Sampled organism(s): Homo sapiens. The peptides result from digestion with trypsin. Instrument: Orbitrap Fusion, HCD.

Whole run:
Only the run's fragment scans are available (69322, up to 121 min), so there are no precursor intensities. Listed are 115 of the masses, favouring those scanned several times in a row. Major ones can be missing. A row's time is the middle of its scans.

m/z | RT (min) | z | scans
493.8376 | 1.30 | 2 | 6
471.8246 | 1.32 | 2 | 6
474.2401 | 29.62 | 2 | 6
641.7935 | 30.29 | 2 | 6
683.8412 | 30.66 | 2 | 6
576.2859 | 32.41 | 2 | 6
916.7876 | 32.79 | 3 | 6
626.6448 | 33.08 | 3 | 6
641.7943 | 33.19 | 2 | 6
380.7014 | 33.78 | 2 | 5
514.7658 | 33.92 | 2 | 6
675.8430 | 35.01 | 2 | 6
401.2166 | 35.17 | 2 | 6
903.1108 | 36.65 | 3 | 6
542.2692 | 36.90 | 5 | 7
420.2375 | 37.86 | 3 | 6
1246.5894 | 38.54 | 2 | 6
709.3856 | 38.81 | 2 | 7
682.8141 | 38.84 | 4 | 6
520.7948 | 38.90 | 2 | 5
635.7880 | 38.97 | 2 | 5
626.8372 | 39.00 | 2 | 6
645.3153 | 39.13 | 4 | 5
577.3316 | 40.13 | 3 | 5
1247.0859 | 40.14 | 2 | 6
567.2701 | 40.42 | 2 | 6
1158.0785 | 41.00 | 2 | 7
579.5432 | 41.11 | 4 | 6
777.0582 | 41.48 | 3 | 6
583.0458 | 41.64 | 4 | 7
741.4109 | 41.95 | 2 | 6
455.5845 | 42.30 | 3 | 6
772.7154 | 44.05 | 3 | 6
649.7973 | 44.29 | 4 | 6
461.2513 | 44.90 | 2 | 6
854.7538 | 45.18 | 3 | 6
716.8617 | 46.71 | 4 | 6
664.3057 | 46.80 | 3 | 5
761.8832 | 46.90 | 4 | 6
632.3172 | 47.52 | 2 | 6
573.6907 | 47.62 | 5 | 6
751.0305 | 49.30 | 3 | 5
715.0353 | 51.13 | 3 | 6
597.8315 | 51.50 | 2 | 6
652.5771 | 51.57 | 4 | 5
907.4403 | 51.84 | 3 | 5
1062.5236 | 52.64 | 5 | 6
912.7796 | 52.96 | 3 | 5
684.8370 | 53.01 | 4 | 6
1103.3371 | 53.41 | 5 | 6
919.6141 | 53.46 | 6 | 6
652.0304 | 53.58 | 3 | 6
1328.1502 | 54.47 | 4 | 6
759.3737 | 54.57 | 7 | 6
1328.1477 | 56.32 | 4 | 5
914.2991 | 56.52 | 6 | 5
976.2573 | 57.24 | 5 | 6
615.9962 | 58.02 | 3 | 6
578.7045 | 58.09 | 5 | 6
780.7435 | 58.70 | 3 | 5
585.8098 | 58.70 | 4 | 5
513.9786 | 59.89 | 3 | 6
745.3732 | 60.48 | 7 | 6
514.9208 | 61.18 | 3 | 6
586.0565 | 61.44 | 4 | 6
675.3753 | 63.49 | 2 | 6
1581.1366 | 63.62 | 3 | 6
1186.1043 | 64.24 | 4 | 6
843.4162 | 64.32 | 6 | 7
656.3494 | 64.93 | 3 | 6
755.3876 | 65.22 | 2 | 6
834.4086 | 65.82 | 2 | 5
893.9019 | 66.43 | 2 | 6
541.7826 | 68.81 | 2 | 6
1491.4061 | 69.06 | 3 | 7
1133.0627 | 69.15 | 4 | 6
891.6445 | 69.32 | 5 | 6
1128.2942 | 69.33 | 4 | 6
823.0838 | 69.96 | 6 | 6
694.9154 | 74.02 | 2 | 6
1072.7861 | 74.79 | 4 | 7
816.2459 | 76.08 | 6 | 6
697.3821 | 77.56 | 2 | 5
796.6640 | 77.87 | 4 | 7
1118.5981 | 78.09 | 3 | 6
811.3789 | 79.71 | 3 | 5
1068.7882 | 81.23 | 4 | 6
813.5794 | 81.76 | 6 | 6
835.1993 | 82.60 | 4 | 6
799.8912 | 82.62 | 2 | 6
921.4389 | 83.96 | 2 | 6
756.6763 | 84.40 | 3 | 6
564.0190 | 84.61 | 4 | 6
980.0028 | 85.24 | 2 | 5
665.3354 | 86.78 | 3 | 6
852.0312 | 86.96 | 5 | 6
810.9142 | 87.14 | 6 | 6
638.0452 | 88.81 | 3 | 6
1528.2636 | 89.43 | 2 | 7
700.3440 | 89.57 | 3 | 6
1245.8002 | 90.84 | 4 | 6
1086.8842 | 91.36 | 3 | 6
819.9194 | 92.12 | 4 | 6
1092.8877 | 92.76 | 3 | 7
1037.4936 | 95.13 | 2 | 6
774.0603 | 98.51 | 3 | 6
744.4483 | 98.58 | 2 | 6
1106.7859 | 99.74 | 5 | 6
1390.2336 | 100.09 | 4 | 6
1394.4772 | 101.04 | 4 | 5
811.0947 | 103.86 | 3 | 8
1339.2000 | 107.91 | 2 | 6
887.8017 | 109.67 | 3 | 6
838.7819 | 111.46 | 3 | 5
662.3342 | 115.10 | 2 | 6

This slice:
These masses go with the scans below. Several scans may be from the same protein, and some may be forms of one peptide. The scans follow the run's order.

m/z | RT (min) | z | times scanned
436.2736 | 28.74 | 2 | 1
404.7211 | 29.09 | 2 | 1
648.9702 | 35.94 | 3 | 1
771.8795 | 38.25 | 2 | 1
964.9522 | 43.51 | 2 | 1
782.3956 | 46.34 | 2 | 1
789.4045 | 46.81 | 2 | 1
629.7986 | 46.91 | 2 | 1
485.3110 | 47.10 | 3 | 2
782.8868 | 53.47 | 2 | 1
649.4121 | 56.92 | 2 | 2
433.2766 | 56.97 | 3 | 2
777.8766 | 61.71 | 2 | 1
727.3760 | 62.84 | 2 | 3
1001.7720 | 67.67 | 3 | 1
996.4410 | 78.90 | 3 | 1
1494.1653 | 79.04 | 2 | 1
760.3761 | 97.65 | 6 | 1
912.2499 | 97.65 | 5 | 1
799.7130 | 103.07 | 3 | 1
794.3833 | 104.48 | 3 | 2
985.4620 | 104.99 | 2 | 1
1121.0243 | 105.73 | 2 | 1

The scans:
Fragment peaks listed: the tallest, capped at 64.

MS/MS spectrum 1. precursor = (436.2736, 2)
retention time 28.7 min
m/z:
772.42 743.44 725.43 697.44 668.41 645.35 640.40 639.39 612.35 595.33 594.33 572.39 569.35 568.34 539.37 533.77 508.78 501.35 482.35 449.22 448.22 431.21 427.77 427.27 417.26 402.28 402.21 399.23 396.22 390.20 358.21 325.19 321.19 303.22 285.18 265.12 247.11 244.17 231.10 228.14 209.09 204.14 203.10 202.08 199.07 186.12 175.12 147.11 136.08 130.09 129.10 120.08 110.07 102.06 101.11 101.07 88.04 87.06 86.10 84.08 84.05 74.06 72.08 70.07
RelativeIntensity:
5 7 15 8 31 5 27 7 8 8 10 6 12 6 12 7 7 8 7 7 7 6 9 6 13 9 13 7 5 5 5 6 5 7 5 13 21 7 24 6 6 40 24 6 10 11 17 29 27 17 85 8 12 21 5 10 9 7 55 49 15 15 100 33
Peptide: RVILGEGK, confident, 98%
Source protein: Caspase-8 (CASP8, Q14790)
Fragment annotation: 72.08 immonium V, 84.05 immonium E-H2O, 84.08 immonium K-NH3, 86.10 immonium L/I, 101.11 immonium K, 102.06 immonium E, 129.10 y1-H2O, 130.09 y1-NH3, 147.11 y1, 186.12 y2-H2O, 204.14 y2, 390.20 y4, 427.27 precursor-H2O 2+, 427.77 precursor-NH3 2+, 482.35 b4, 539.37 b5, 668.41 b6, 697.44 a7, 725.43 b7

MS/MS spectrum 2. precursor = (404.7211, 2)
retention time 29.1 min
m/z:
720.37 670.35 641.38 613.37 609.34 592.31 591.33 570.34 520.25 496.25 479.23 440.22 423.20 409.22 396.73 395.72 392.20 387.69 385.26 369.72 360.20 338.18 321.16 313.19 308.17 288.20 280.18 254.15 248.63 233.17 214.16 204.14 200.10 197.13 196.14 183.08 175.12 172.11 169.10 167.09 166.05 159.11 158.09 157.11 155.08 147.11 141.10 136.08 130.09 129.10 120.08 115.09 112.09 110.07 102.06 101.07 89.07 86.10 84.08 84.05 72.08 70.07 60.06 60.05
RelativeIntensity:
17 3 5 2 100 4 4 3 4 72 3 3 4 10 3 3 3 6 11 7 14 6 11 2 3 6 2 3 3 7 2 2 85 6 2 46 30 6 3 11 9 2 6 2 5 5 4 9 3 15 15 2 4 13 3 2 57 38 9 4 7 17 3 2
Peptide: AQISAYR, probable, 95%
Source protein: Caspase-8 (CASP8, Q14790)
Fragment annotation: 60.05 immonium S, 84.05 immonium Q-NH3, 86.10 immonium L/I, 101.07 immonium Q, 112.09 immonium R-NH3, 136.08 immonium Y, 157.11 y1-H2O, 158.09 y1-NH3, 172.11 a2, 175.12 y1, 183.08 b2-NH3, 200.10 b2, 248.63 y4 2+, 313.19 b3, 321.16 y2-NH3, 338.18 y2, 360.20 y6-H2O 2+, 392.20 y3-NH3, 395.72 precursor-H2O 2+, 409.22 y3, 479.23 y4-NH3, 496.25 y4, 591.33 y5-H2O, 592.31 y5-NH3, 609.34 y5, 720.37 y6-NH3

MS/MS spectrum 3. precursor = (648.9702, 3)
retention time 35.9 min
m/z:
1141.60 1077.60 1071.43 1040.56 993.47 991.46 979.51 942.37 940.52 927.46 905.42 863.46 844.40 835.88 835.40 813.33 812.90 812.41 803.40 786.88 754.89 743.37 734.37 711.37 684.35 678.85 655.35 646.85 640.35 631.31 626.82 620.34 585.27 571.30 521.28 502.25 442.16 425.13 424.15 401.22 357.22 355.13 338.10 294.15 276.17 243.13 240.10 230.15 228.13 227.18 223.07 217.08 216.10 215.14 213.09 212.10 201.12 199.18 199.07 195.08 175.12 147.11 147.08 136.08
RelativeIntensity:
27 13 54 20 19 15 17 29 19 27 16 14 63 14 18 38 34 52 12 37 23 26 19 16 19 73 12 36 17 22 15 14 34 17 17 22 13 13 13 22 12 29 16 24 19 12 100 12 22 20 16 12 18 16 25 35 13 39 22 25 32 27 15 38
Peptide: EQDSESQTLDKVYQM[Oxidation]K, confident, 99%
Source protein: Caspase-8 (CASP8, Q14790)
Fragment annotation: 136.08 immonium Y, 147.11 y1, 199.07 int(SE-H2O), 215.14 int(TL), 216.10 int(SQ), 217.08 int(SE), 230.15 y2-CH4SO, 240.10 b2-H2O, 294.15 y2, 355.13 b3-H2O, 357.22 int(LDK), 442.16 b4-H2O, 521.28 y4-CH4SO, 571.30 y9 2+, 585.27 y4, 620.34 y5-CH4SO, 626.82 y10-NH3 2+, 646.85 y11-CH4SO 2+, 678.85 y11 2+, 684.35 y5, 711.37 y12-CH4SO 2+, 734.37 y12-H2O 2+, 743.37 y12 2+, 754.89 y13-CH4SO 2+, 786.88 y13 2+, 835.40 y14-H2O 2+, 835.88 y14-NH3 2+, 844.40 y14 2+, 863.46 y7-CH4SO, 927.46 y7, 1040.56 y8, 1077.60 y9-CH4SO, 1141.60 y9

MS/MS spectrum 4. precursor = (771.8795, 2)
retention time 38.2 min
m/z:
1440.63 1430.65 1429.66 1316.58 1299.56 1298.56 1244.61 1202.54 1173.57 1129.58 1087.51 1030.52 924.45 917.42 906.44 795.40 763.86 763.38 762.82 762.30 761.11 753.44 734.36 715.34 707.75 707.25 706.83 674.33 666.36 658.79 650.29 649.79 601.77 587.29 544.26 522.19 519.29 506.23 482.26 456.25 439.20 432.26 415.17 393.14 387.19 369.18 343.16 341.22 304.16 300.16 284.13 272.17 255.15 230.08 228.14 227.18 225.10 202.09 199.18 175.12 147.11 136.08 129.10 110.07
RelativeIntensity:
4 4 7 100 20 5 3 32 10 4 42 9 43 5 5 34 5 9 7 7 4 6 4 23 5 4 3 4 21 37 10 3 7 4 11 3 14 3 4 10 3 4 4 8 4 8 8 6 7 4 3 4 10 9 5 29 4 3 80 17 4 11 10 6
Peptide: IINDYEEFSKER, confident, 99%
Source protein: Caspase-8 (CASP8, Q14790)
Fragment annotation: 136.08 immonium Y, 175.12 y1, 199.18 a2, 227.18 b2, 228.14 int(IN), 230.08 int(ND), 304.16 y2, 341.22 b3, 343.16 int(IND), 393.14 int(NDY), 432.26 y3, 456.25 b4, 506.23 int(INDY), 519.29 y4, 544.26 y8 2+, 601.77 y9 2+, 649.79 y10-H2O 2+, 650.29 y10-NH3 2+, 658.79 y10 2+, 666.36 y5, 715.34 y11 2+, 795.40 y6, 906.44 y7-H2O, 924.45 y7, 1087.51 y8, 1202.54 y9, 1298.56 y10-H2O, 1299.56 y10-NH3, 1316.58 y10, 1429.66 y11

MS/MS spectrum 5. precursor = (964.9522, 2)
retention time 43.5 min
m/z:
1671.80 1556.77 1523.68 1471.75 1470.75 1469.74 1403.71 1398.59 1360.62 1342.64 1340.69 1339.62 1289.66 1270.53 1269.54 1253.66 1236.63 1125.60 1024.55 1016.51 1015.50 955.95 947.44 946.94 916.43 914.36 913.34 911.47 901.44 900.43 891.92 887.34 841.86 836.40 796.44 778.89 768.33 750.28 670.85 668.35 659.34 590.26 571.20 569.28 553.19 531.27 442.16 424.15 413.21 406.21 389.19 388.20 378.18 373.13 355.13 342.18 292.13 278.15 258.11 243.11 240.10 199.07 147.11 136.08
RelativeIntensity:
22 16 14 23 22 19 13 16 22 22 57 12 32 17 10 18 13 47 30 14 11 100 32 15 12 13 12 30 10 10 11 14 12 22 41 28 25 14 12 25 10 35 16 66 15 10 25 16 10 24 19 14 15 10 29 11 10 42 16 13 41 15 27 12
Relative to scan 3, this peptide measures about 16.00 Da lighter. The peaks in common include that scan's y1. Moved by the same mass: scan 3's y2 to 278.15, y4 to 569.28, y5 to 668.35, y7 to 911.47, y8 to 1024.55.
Peptide: EQDSESQTLDKVYQMK, confident, 99%
Source protein: Caspase-8 (CASP8, Q14790)
Fragment annotation: 136.08 immonium Y, 147.11 y1, 240.10 b2-H2O, 258.11 b2, 278.15 y2, 292.13 int(YQ), 355.13 b3-H2O, 388.20 y3-H2O, 389.19 y3-NH3, 406.21 y3, 442.16 b4-H2O, 569.28 y4, 571.20 b5-H2O, 668.35 y5, 670.85 y11 2+, 778.89 y13 2+, 796.44 y6, 836.40 y14 2+, 887.34 b8-H2O, 891.92 y15-NH3 2+, 900.43 y15 2+, 911.47 y7, 955.95 precursor-H2O 2+, 1024.55 y8, 1125.60 y9, 1236.63 y10-NH3, 1253.66 y10, 1340.69 y11, 1360.62 b12, 1469.74 y12, 1470.75 y12 isotope, 1471.75 y12 2nd isotope, 1523.68 b13, 1556.77 y13, 1671.80 y14
Another precursor seems to contribute: FVFHQEQVYC[Carbamidomethyl]PDC[Carbamidomethyl]AK [z=2] - 378.18 y3, 531.27 b4, 590.26 y5, 1015.50 b8, 1269.54 y10

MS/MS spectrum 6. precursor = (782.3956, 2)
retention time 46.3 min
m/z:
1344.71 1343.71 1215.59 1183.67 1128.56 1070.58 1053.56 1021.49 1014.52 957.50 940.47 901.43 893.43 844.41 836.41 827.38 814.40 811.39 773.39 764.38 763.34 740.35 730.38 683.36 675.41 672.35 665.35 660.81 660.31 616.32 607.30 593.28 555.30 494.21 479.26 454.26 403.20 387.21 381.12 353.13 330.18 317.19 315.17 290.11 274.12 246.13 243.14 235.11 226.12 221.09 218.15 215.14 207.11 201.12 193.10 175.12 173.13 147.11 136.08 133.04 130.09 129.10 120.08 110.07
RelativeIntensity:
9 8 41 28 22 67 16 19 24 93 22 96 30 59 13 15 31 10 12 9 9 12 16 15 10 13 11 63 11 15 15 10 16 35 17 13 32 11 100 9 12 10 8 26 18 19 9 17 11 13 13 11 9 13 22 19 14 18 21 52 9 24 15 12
Peptide: GYC[Carbamidomethyl]LIINNHNFAK, confident, 99%
Source protein: Caspase-8 (CASP8, Q14790)
Fragment annotation: 110.07 immonium H, 120.08 immonium F, 129.10 y1-H2O, 130.09 y1-NH3, 133.04 immonium C(cam), 136.08 immonium Y, 147.11 y1, 193.10 a2, 201.12 y2-NH3, 218.15 y2, 221.09 b2, 246.13 int(C[Carbamidomethyl]L-CO), 274.12 int(C[Carbamidomethyl]L), 353.13 a3, 381.12 b3, 387.21 int(C[Carbamidomethyl]LI), 479.26 y4, 494.21 b4, 607.30 b5, 616.32 y5, 672.35 y11 2+, 773.39 precursor-H2O 2+, 827.38 y7-NH3, 844.41 y7, 940.47 y8-NH3, 957.50 y8, 1053.56 y9-NH3, 1070.58 y9, 1183.67 y10, 1343.71 y11, 1344.71 y11 isotope

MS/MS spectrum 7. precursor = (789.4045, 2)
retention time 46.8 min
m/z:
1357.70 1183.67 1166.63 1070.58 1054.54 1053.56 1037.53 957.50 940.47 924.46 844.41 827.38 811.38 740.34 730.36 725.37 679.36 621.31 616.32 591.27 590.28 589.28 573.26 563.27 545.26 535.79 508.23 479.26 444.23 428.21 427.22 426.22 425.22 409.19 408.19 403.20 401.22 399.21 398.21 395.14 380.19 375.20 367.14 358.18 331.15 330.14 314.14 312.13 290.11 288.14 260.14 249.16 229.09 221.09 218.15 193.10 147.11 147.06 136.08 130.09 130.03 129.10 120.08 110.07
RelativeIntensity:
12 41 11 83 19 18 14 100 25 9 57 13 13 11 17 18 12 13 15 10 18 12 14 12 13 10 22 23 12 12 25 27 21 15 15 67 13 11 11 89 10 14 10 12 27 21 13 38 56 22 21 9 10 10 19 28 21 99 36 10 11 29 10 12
Compared with scan 6, the neutral mass is about 14.02 Da heavier. Shared peaks include scan 6's y1, y2, y4, y5, y7, y8, y9 and y10. Shifted by that mass, divided by the ion's charge: scan 6's b3 to 395.14, b4 to 508.23, b5 to 621.31, y11 to 1357.70, y11 2+ to 679.36.
Peptide: GYC[Propionamide]LIINNHNFAK, probable, 90%
Source protein: Caspase-8 (CASP8, Q14790)
Fragment annotation: 110.07 immonium H, 120.08 immonium F, 129.10 y1-H2O, 130.09 y1-NH3, 136.08 immonium Y, 147.11 y1, 193.10 a2, 218.15 y2, 221.09 b2, 229.09 int(NN), 260.14 int(C[Propionamide]L-CO), 288.14 int(C[Propionamide]L), 367.14 a3, 395.14 b3, 401.22 int(C[Propionamide]LI), 479.26 y4, 508.23 b4, 535.79 y9 2+, 616.32 y5, 621.31 b5, 679.36 y11 2+, 730.36 y6, 827.38 y7-NH3, 844.41 y7, 940.47 y8-NH3, 957.50 y8, 1053.56 y9-NH3, 1070.58 y9, 1166.63 y10-NH3, 1183.67 y10, 1357.70 y11

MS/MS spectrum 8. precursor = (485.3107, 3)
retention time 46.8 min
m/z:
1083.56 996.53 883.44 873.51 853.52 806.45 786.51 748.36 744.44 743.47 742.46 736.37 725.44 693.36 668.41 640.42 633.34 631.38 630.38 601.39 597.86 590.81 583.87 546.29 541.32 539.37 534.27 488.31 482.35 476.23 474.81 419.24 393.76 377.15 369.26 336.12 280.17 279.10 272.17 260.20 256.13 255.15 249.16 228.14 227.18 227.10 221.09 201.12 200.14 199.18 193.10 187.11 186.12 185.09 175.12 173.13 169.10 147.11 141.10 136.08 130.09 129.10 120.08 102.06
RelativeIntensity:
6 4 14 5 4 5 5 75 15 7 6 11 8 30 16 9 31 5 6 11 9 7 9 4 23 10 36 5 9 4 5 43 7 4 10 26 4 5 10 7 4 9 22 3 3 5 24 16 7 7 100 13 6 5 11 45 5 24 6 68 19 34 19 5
Against scan 1, this peptide measures about 582.38 Da heavier. The peaks in common include that scan's b4, b5, b6, b7 and y1. Shifted by that mass: scan 1's y2 to 786.51 (y7 here).
Peptide: RVILGEGKLDILK, confident, 99%
Source protein: Caspase-8 (CASP8, Q14790)
Fragment annotation: 102.06 immonium E, 129.10 y1-H2O, 130.09 y1-NH3, 147.11 y1, 260.20 y2, 369.26 b3, 393.76 y7 2+, 474.81 b9-H2O 2+, 482.35 b4, 488.31 y4, 539.37 b5, 541.32 b10 2+, 597.86 b11 2+, 601.39 y5, 640.42 a6, 668.41 b6, 725.44 b7, 786.51 y7, 853.52 b8
Another precursor seems to contribute: GYDVDFPR [z=2] - 175.12 y1, 221.09 b2, 272.17 y2, 336.12 b3, 419.24 y3, 534.27 y4, 633.34 y5, 748.36 y6

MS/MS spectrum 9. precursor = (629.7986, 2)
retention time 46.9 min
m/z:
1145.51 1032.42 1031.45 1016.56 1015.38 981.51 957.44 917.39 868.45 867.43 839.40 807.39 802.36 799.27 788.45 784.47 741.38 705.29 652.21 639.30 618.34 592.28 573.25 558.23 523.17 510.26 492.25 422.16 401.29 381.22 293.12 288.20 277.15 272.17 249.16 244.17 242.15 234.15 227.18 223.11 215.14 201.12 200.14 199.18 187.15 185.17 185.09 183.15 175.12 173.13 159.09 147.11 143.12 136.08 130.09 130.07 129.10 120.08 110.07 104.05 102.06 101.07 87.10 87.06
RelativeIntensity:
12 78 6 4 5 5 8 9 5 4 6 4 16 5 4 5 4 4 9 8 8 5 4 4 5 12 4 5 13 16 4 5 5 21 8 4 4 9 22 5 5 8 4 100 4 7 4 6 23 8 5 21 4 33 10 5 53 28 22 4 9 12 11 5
Compared with scan 4, this peptide measures about 284.16 Da lighter. Recurring here: that scan's b2. Shifted by that mass: scan 4's y10 to 1032.42 (y8 here), y11 to 1145.51 (y9 here).
Peptide: IIN[Deamidated]DYEEFSK, confident, 99%
Source protein: Caspase-8 (CASP8, Q14790)
Fragment annotation: 102.06 immonium E, 120.08 immonium F, 129.10 y1-H2O, 130.09 y1-NH3, 136.08 immonium Y, 147.11 y1, 199.18 a2, 227.18 b2, 234.15 y2, 293.12 int(YE), 381.22 y3, 422.16 int(YEE), 492.25 y4-H2O, 510.26 y4, 523.17 int(N[Deamidated]DYE), 639.30 y5, 802.36 y6, 917.39 y7, 1032.42 y8, 1145.51 y9

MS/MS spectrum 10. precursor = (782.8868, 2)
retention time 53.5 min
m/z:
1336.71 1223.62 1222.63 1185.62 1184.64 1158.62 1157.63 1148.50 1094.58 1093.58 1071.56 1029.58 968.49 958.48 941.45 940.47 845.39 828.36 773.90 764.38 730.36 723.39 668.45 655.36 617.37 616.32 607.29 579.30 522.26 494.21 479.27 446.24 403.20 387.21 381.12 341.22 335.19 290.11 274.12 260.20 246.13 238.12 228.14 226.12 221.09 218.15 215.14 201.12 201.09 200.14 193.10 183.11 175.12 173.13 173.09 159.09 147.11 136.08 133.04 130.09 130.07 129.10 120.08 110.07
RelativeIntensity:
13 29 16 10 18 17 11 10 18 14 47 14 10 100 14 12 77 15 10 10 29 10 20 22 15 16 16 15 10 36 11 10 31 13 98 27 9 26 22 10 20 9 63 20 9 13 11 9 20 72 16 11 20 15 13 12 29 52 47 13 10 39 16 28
Against scan 6, the neutral mass is about 0.98 Da heavier. The peaks in common include that scan's b2, b3, b4, b5, y1, y2, y4 and y5. Moved by the same mass: that scan's y7 to 845.39, y8 to 958.48, y9 to 1071.56, y10 to 1184.64.
Peptide: GYC[Carbamidomethyl]LIIN[Deamidated]NHNFAK, likely, 70%; GYC[Carbamidomethyl]LIINN[Deamidated]HNFAK, unlikely, 25%
Source protein: Caspase-8 (CASP8, Q14790)
Fragment annotation, assuming the first: 110.07 immonium H, 120.08 immonium F, 129.10 y1-H2O, 130.09 y1-NH3, 133.04 immonium C(cam), 136.08 immonium Y, 147.11 y1, 193.10 a2, 200.14 y2-H2O, 201.12 y2-NH3, 218.15 y2, 221.09 b2, 246.13 int(C[Carbamidomethyl]L-CO), 274.12 int(C[Carbamidomethyl]L), 381.12 b3, 387.21 int(C[Carbamidomethyl]LI), 479.27 y4, 494.21 b4, 579.30 a5, 607.29 b5, 616.32 y5, 828.36 y7-NH3, 845.39 y7, 941.45 y8-NH3, 958.48 y8, 1071.56 y9, 1184.64 y10

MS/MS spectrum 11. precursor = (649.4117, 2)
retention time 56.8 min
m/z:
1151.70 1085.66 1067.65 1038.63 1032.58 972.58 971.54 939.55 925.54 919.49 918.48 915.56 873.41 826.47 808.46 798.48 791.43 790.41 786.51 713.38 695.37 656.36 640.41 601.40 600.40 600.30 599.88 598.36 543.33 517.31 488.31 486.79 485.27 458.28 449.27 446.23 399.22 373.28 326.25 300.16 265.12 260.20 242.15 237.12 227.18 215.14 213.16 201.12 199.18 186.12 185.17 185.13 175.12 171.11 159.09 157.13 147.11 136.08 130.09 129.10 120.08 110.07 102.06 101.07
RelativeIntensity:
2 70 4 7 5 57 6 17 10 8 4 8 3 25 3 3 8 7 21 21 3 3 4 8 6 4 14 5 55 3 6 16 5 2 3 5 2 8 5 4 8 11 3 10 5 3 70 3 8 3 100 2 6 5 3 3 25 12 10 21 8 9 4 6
Compared with scan 8, the neutral mass is about 156.10 Da lighter. The peaks in common include that scan's y1, y2, y4, y5 and y7. Shifted by that mass: scan 8's b3 to 213.16 (b2 here), b4 to 326.25 (b3 here).
Peptide: VILGEGKLDILK, confident, 99%
Source protein: Caspase-8 (CASP8, Q14790)
Fragment annotation: 102.06 immonium E, 129.10 y1-H2O, 130.09 y1-NH3, 147.11 y1, 171.11 int(LG), 185.17 a2, 186.12 int(GK), 199.18 int(IL-CO), 213.16 b2, 227.18 int(IL), 260.20 y2, 300.16 int(LGE), 326.25 b3, 373.28 y3, 449.27 y8-H2O 2+, 458.28 y8 2+, 486.79 y9 2+, 488.31 y4, 543.33 y10 2+, 599.88 y11 2+, 601.40 y5, 640.41 precursor-H2O 2+, 786.51 y7, 915.56 y8, 925.54 b9, 972.58 y9, 1038.63 b10, 1067.65 y10-H2O, 1085.66 y10, 1151.70 b11

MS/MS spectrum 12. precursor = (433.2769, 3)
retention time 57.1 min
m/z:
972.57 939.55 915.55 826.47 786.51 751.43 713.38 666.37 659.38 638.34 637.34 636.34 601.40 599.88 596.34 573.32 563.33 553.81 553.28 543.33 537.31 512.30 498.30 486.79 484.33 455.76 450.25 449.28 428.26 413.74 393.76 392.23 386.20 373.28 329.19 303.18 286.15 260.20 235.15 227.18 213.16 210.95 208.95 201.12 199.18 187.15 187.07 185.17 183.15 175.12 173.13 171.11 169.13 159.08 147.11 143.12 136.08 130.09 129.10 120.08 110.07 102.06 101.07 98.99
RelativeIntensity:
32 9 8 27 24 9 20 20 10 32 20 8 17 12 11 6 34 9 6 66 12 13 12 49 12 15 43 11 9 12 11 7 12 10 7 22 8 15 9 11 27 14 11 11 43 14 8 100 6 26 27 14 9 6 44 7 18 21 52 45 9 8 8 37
The same neutral mass as scan 11, in a different charge state and at about the same time. The peaks in common include that scan's y2, y3, y7, y8, y9, y9 2+, y10 2+ and y11 2+.
Peptide: VILGEGKLDILK, confident, 99%
Source protein: Caspase-8 (CASP8, Q14790)
Fragment annotation: 102.06 immonium E, 129.10 y1-H2O, 130.09 y1-NH3, 147.11 y1, 185.17 a2, 187.15 y3 2+, 213.16 b2, 260.20 y2, 373.28 y3, 393.76 y7 2+, 449.28 y8-H2O 2+, 486.79 y9 2+, 543.33 y10 2+, 599.88 y11 2+, 786.51 y7, 915.55 y8, 972.57 y9
Another precursor seems to contribute: KQEPIKDALM[Oxidation]LFQR [z=4] - 175.12 y1, 303.18 y2, 386.20 b3, 450.25 y3, 563.33 y4, 596.34 b5

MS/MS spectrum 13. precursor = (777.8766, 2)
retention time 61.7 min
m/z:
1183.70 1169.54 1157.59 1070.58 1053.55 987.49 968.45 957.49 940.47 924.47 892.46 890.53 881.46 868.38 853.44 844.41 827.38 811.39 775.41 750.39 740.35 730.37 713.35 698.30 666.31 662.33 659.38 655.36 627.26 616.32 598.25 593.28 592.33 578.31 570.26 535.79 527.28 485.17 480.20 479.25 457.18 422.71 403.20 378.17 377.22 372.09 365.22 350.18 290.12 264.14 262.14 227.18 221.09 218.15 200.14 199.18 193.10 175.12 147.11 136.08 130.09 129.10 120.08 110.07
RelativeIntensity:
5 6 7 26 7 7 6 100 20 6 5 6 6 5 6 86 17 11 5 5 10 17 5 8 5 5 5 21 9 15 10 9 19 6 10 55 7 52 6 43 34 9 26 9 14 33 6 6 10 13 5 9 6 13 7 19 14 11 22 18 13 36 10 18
Relative to scan 6, this peptide measures about 9.04 Da lighter. The peaks in common include scan 6's b2, y1, y2, y5, y7, y8 and y9. Shifted by that mass: that scan's b3 to 372.09, b4 to 485.17.
Peptide: GYC[Trioxidation]LIINNHNFAK, probable, 90%
Source protein: Caspase-8 (CASP8, Q14790)
Fragment annotation: 110.07 immonium H, 120.08 immonium F, 129.10 y1-H2O, 130.09 y1-NH3, 136.08 immonium Y, 147.11 y1, 193.10 a2, 199.18 int(LI-CO), 200.14 y2-H2O, 218.15 y2, 221.09 b2, 227.18 int(LI), 365.22 y3, 372.09 b3, 378.17 int(C[Trioxidation]LI), 422.71 y7 2+, 457.18 a4, 480.20 int(NNHN), 485.17 b4, 527.28 y9-NH3 2+, 535.79 y9 2+, 592.33 y10 2+, 616.32 y5, 713.35 y6-NH3, 730.37 y6, 827.38 y7-NH3, 844.41 y7, 940.47 y8-NH3, 957.49 y8, 1053.55 y9-NH3, 1070.58 y9

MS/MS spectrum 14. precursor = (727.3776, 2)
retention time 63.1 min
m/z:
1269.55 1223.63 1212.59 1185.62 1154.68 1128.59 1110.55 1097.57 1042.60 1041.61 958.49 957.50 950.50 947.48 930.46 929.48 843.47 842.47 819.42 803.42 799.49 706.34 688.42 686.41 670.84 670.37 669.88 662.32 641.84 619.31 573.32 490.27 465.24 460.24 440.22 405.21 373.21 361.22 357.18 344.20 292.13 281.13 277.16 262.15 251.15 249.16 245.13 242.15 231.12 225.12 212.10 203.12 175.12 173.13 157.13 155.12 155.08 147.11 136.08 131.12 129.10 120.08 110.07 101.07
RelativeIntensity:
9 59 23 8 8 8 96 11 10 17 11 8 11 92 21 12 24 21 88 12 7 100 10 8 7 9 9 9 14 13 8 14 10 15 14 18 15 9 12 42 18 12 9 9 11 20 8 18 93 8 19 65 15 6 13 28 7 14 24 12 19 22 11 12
Peptide: VMLYQISEEVSR, confident, 99%
Source protein: Caspase-8 (CASP8, Q14790)
Fragment annotation: 101.07 immonium Q, 136.08 immonium Y, 175.12 y1, 203.12 a2, 231.12 b2, 242.15 int(QI), 245.13 int(ML), 249.16 int(LY-CO), 262.15 y2, 277.16 int(LY), 292.13 int(YQ), 344.20 b3, 361.22 y3, 405.21 int(LYQ), 465.24 y8-H2O 2+, 490.27 y4, 619.31 y5, 706.34 y6, 819.42 y7, 929.48 y8-H2O, 930.46 y8-NH3, 947.48 y8, 1110.55 y9, 1223.63 y10

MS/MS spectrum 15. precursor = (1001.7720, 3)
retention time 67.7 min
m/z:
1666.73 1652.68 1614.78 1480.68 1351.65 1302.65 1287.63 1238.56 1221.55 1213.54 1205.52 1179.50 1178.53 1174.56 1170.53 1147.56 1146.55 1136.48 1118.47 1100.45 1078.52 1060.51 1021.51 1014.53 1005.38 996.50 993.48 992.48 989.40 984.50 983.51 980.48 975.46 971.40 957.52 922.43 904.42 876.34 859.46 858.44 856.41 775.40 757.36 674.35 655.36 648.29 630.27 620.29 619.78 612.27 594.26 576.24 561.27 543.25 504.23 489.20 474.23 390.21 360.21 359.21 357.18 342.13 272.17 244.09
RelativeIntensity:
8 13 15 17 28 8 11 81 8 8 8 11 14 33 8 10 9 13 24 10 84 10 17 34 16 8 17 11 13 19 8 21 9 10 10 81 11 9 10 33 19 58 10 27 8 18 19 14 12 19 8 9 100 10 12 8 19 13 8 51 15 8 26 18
Peptide: SSSLEGSPDEFSNGEELC[Carbamidomethyl]GVM[Oxidation]TISDSPR, confident, 99%
Source protein: Caspase-8 (CASP8, Q14790)
Fragment annotation: 244.09 b3-H2O, 272.17 y2, 342.13 int(PDE), 357.18 b4-H2O, 359.21 y3, 474.23 y4, 489.20 int(PDEF), 504.23 b5, 543.25 b6-H2O, 561.27 y5, 576.24 int(PDEFS), 619.78 y11 2+, 620.29 y11 2+ isotope, 630.27 b7-H2O, 648.29 b7, 674.35 y6, 775.40 y7, 858.44 y8-CH4SO, 904.42 y8-H2O, 922.43 y8, 971.40 b10-H2O, 989.40 b10, 1014.53 y10-CH4SO, 1021.51 y9, 1060.51 y10-H2O, 1078.52 y10, 1118.47 b11-H2O, 1136.48 b11, 1174.56 y11-CH4SO, 1238.56 y11, 1351.65 y12, 1480.68 y13, 1652.68 b16

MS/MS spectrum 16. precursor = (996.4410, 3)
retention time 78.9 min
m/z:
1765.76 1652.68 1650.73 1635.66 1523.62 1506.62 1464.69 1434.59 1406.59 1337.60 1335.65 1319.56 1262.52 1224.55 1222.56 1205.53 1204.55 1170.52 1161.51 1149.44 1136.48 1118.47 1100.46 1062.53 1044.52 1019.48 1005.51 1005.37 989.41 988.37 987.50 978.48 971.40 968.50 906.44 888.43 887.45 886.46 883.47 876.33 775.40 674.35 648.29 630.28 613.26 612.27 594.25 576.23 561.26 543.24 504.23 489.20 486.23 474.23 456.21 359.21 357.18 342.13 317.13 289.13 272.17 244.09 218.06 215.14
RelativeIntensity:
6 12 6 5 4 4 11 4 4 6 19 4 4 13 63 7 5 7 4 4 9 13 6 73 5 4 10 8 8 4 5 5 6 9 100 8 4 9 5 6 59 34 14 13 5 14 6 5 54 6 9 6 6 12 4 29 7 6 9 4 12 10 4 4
Against scan 15, the neutral mass is about 15.99 Da lighter. Recurring here: scan 15's b11, b16, y2, y3, y4, y5, y6 and y7. Shifted by that mass: scan 15's y8 to 906.44, y9 to 1005.51, y10 to 1062.53, y11 to 1222.56, y12 to 1335.65.
Peptide: SSSLEGSPDEFSNGEELC[Carbamidomethyl]GVMTISDSPR, confident, 99%
Source protein: Caspase-8 (CASP8, Q14790)
Fragment annotation: 215.14 int(TI), 218.06 int(C[Carbamidomethyl]G), 244.09 b3-H2O, 272.17 y2, 317.13 int(C[Carbamidomethyl]GV), 342.13 int(PDE), 357.18 b4-H2O, 359.21 y3, 474.23 y4, 486.23 b5-H2O, 489.20 int(PDEF), 504.23 b5, 543.24 b6-H2O, 561.26 y5, 576.23 int(PDEFS), 630.28 b7-H2O, 648.29 b7, 674.35 y6, 775.40 y7, 888.43 y8-H2O, 906.44 y8, 971.40 b10-H2O, 987.50 y9-H2O, 989.41 b10, 1005.51 y9, 1044.52 y10-H2O, 1062.53 y10, 1118.47 b11-H2O, 1136.48 b11, 1161.51 y21-H2O 2+, 1170.52 y21 2+, 1204.55 y11-H2O, 1205.53 y11-NH3, 1222.56 y11, 1335.65 y12, 1464.69 y13, 1523.62 b15, 1652.68 b16, 1765.76 b17

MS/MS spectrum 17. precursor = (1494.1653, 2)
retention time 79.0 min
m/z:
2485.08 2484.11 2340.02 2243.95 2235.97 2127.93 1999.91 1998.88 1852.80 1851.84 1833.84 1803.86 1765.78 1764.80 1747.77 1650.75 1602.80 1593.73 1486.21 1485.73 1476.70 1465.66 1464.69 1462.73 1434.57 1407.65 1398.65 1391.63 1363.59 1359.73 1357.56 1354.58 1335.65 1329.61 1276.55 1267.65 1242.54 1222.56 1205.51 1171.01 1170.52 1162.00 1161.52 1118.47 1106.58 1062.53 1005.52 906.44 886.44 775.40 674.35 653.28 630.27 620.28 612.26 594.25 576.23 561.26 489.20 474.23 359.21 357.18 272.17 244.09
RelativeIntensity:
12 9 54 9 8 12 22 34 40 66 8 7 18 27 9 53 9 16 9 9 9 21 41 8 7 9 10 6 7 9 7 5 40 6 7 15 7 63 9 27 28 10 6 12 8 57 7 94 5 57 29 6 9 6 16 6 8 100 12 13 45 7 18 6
Same neutral mass as scan 16, in a different charge state and at about the same time. Shared peaks include that scan's y6, y7, y8, y10, y11, y12, y13 and y21 2+.
Peptide: SSSLEGSPDEFSNGEELC[Carbamidomethyl]GVMTISDSPR, confident, 99%
Source protein: Caspase-8 (CASP8, Q14790)
Fragment annotation: 244.09 b3-H2O, 272.17 y2, 357.18 b4-H2O, 359.21 y3, 474.23 y4, 489.20 int(PDEF), 561.26 y5, 576.23 int(PDEFS), 630.27 b7-H2O, 674.35 y6, 775.40 y7, 906.44 y8, 1062.53 y10, 1118.47 b11-H2O, 1161.52 y21-H2O 2+, 1162.00 y21-NH3 2+, 1170.52 y21 2+, 1205.51 b12-H2O, 1222.56 y11, 1242.54 y23 2+, 1335.65 y12, 1464.69 y13, 1593.73 y14, 1650.75 y15, 1747.77 y16-NH3, 1764.80 y16, 1851.84 y17, 1998.88 y18, 2127.93 y19, 2340.02 y21

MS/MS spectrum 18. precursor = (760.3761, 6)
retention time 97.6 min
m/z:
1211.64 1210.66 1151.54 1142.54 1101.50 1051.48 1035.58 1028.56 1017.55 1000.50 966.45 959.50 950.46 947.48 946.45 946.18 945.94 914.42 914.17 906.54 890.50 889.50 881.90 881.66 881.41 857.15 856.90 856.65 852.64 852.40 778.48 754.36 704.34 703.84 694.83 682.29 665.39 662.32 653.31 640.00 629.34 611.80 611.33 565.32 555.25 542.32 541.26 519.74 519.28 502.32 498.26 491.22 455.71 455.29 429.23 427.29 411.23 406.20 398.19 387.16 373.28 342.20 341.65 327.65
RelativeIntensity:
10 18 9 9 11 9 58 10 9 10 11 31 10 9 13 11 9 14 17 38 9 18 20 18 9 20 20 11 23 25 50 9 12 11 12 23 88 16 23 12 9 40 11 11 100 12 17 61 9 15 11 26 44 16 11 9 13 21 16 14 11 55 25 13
Peptide: DRN[Deamidated]GTHLDAGALTTTFEELHFEIKPHDDC[Carbamidomethyl]TVEQIYEILK, probable, 85%
Source protein: Caspase-8 (CASP8, Q14790)
Fragment annotation: 341.65 b6 2+, 373.28 y3, 387.16 b3, 398.19 b7 2+, 406.20 int(IYE), 455.71 b8 2+, 491.22 b9 2+, 502.32 y4, 519.28 int(IYEI), 519.74 b10 2+, 555.25 b11 2+, 611.80 b12 2+, 653.31 b13-H2O 2+, 662.32 b13 2+, 665.39 y5, 682.29 b6, 703.84 b14-H2O 2+, 704.34 b14-NH3 2+, 754.36 b15-H2O 2+, 778.48 y6, 889.50 y7-NH3, 906.54 y7, 1017.55 y8-H2O, 1035.58 y8

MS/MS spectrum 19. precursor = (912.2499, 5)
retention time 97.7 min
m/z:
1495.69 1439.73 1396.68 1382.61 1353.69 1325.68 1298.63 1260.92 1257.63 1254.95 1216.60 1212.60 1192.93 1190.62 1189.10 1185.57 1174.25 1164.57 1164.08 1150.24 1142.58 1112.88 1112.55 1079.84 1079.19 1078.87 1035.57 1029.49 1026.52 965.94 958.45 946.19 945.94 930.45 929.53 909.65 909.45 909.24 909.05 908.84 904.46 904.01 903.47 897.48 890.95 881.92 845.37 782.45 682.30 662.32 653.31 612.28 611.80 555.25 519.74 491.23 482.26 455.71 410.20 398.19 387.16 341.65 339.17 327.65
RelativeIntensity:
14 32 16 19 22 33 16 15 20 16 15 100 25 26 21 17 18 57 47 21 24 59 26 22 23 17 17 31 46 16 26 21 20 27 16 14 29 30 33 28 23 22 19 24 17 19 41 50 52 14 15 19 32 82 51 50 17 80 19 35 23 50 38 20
Same neutral mass as scan 18, at another charge and at about the same time. Shared peaks include that scan's b7 2+, b8 2+, b9 2+, b10 2+, b11 2+, b12 2+, b13 2+ and y8.
Peptide: DRN[Deamidated]GTHLDAGALTTTFEELHFEIKPHDDC[Carbamidomethyl]TVEQIYEILK, probable, 85%
Source protein: Caspase-8 (CASP8, Q14790)
Fragment annotation: 341.65 b6 2+, 387.16 b3, 398.19 b7 2+, 455.71 b8 2+, 491.23 b9 2+, 519.74 b10 2+, 555.25 b11 2+, 611.80 b12 2+, 653.31 b13-H2O 2+, 662.32 b13 2+, 682.30 b6, 881.92 y14 2+, 908.84 precursor-NH3 5+, 909.05 precursor-NH3 5+ isotope, 909.24 precursor-NH3 5+ 2nd isotope, 909.45 precursor-NH3 5+ 3rd isotope, 930.45 y15 2+, 965.94 b18 2+, 1035.57 y8, 1078.87 y26 3+, 1112.55 y27 3+, 1112.88 y27 3+ isotope, 1150.24 y28 3+, 1164.57 b21 2+, 1189.10 y19 2+, 1192.93 y30 3+, 1216.60 y31 3+, 1254.95 y32 3+, 1257.63 y20 2+

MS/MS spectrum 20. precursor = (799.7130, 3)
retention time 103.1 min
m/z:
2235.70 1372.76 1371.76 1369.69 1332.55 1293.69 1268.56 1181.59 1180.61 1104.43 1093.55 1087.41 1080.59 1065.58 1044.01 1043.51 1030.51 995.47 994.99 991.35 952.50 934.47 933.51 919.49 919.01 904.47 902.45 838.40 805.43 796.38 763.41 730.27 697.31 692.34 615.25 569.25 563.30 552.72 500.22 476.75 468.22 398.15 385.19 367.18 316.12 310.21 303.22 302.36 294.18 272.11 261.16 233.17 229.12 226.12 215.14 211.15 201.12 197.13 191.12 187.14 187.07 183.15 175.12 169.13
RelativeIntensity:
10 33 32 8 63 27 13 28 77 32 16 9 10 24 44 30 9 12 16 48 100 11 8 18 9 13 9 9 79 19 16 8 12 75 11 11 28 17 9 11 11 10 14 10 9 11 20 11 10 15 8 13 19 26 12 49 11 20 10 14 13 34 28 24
Peptide: C[Pyro-carbamidomethyl]KLDDDM[Oxidation]NLLDIFIEMEKR, likely, 75%
Source protein: Caspase-8 (CASP8, Q14790), if the peptide is right
Fragment annotation: 175.12 y1, 201.12 int(LD-CO), 229.12 int(LD), 233.17 int(IF-CO), 261.16 int(IF), 272.11 b2, 303.22 y2, 367.18 b3-H2O, 385.19 b3, 476.75 y7 2+, 500.22 b4, 552.72 b9 2+, 563.30 y4, 615.25 b5, 692.34 y5, 730.27 b6, 805.43 y6, 934.47 y7-H2O, 952.50 y7, 991.35 b8, 1065.58 y8, 1087.41 b9-NH3, 1104.43 b9, 1180.61 y9, 1293.69 y10, 1332.55 b11

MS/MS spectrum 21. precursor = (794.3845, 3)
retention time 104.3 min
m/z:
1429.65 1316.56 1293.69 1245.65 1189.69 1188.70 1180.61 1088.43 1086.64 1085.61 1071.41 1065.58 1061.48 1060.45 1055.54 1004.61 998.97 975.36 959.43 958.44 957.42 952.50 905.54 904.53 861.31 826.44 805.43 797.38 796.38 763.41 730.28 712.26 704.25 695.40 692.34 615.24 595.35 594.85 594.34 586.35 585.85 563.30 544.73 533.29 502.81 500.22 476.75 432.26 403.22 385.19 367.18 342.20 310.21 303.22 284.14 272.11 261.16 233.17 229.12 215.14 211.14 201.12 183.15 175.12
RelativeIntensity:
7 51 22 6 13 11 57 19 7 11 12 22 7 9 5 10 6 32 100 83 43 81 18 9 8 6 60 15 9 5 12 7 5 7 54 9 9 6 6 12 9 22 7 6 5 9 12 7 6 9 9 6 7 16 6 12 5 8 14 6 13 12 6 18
Peptide: C[Pyro-carbamidomethyl]KLDDDMNLLDIFIEMEKR, likely, 75%
Source protein: Caspase-8 (CASP8, Q14790), if the peptide is right
Fragment annotation: 175.12 y1, 201.12 int(LD-CO), 229.12 int(LD), 233.17 int(IF-CO), 261.16 int(IF), 272.11 b2, 303.22 y2, 342.20 int(LLD), 367.18 b3-H2O, 385.19 b3, 403.22 y6 2+, 432.26 y3, 476.75 y7 2+, 500.22 b4, 533.29 y8 2+, 544.73 b9 2+, 563.30 y4, 615.24 b5, 692.34 y5, 712.26 b6-H2O, 730.28 b6, 805.43 y6, 826.44 y13 2+, 861.31 b7, 952.50 y7, 975.36 b8, 998.97 y16 2+, 1065.58 y8, 1071.41 b9-NH3, 1180.61 y9, 1293.69 y10, 1316.56 b11, 1429.65 b12

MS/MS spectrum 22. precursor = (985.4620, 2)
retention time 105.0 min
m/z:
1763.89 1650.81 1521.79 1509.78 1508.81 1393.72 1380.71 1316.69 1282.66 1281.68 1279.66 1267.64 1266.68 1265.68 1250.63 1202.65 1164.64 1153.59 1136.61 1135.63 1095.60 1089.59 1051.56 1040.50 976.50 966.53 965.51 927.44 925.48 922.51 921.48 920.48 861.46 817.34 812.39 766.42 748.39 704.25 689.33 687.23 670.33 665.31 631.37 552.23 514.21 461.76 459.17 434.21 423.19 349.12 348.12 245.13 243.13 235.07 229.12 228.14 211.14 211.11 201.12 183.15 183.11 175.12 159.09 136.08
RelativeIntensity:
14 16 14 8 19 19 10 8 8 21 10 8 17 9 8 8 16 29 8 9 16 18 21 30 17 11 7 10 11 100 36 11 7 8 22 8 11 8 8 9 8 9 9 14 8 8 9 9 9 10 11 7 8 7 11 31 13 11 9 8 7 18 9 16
Peptide: LDDDMNLLDIFIEM[Oxidation]EK, confident, 99%
Source protein: Caspase-8 (CASP8, Q14790)
Fragment annotation: 201.12 a2, 211.11 b2-H2O, 229.12 b2, 423.19 y3, 459.17 b4, 552.23 y4, 665.31 y5, 687.23 b6-NH3, 704.25 b6, 748.39 y6-CH4SO, 812.39 y6, 817.34 b7, 925.48 y7, 976.50 y8-CH4SO, 1040.50 y8, 1089.59 y9-CH4SO, 1153.59 y9, 1266.68 y10, 1380.71 y11

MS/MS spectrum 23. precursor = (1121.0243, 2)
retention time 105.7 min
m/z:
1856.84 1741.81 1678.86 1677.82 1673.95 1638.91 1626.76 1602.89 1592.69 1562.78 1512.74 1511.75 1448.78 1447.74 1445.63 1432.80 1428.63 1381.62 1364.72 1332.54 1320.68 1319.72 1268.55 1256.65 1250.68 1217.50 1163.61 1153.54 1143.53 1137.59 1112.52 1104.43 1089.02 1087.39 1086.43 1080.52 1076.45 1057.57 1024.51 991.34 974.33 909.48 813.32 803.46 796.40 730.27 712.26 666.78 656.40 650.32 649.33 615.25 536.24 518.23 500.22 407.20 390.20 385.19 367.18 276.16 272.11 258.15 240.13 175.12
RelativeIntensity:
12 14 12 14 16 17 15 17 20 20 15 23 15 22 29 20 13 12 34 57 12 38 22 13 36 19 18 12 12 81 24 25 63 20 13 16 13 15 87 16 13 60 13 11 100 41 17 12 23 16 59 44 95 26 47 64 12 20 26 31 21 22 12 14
Peptide: C[Pyro-carbamidomethyl]KLDDDM[Oxidation]NLLDIFIEMEK, likely, 75%
Source protein: Caspase-8 (CASP8, Q14790), if the peptide is right
Fragment annotation: 258.15 y2-H2O, 272.11 b2, 276.16 y2, 367.18 b3-H2O, 385.19 b3, 390.20 int(FIE), 407.20 y3, 500.22 b4, 518.23 y4-H2O, 536.24 y4, 615.25 b5, 649.33 y5, 666.78 b11 2+, 712.26 b6-H2O, 730.27 b6, 796.40 y6, 813.32 b7-CH4SO, 909.48 y7, 974.33 b8-NH3, 991.34 b8, 1024.51 y8, 1076.45 a9, 1086.43 b9-H2O, 1087.39 b9-NH3, 1089.02 precursor-CH4SO 2+, 1104.43 b9, 1137.59 y9, 1250.68 y10, 1268.55 b11-CH4SO, 1332.54 b11, 1364.72 y11, 1428.63 b12-NH3, 1445.63 b12, 1511.75 y12, 1562.78 y13-CH4SO, 1592.69 b13, 1626.76 y13, 1677.82 y14-CH4SO, 1741.81 y14, 1856.84 y15

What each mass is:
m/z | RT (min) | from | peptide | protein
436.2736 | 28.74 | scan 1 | RVILGEGK | CASP8
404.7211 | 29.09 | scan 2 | AQISAYR | CASP8
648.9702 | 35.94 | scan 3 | EQDSESQTLDKVYQM[Oxidation]K | CASP8
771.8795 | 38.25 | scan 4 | IINDYEEFSKER | CASP8
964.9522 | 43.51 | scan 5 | EQDSESQTLDKVYQMK | CASP8
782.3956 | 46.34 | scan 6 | GYC[Carbamidomethyl]LIINNHNFAK | CASP8
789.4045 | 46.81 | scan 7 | GYC[Propionamide]LIINNHNFAK | CASP8
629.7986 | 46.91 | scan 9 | IIN[Deamidated]DYEEFSK | CASP8
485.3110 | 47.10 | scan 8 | RVILGEGKLDILK | CASP8
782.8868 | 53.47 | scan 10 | GYC[Carbamidomethyl]LIIN[Deamidated]NHNFAK (site uncertain) | CASP8
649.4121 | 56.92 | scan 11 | VILGEGKLDILK | CASP8
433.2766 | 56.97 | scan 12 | VILGEGKLDILK | CASP8
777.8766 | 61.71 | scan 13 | GYC[Trioxidation]LIINNHNFAK | CASP8
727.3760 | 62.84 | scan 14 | VMLYQISEEVSR | CASP8
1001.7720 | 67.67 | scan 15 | SSSLEGSPDEFSNGEELC[Carbamidomethyl]GVM[Oxidation]TISDSPR | CASP8
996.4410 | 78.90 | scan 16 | SSSLEGSPDEFSNGEELC[Carbamidomethyl]GVMTISDSPR | CASP8
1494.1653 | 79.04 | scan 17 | SSSLEGSPDEFSNGEELC[Carbamidomethyl]GVMTISDSPR | CASP8
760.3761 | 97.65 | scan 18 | DRN[Deamidated]GTHLDAGALTTTFEELHFEIKPHDDC[Carbamidomethyl]TVEQIYEILK | CASP8
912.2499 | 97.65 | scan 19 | DRN[Deamidated]GTHLDAGALTTTFEELHFEIKPHDDC[Carbamidomethyl]TVEQIYEILK | CASP8
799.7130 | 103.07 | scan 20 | C[Pyro-carbamidomethyl]KLDDDM[Oxidation]NLLDIFIEMEKR (uncertain) | CASP8, if the peptide is right
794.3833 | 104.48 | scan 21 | C[Pyro-carbamidomethyl]KLDDDMNLLDIFIEMEKR (uncertain) | CASP8, if the peptide is right
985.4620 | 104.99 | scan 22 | LDDDMNLLDIFIEM[Oxidation]EK | CASP8
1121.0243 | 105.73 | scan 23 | C[Pyro-carbamidomethyl]KLDDDM[Oxidation]NLLDIFIEMEK (uncertain) | CASP8, if the peptide is right

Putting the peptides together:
- Scans 1, 2, 3, 4, 5, 6, 7, 8, 9, 10, 11, 12, 13, 14, 15, 16, 17, 18, 19 and 22: 12 peptides of Caspase-8 (CASP8, Q14790). These scans cover residues 96-114, 133-161, 174-229, 234-246 and 259-297 of its 479 residues. Scans 20, 21 and 23 may belong here too.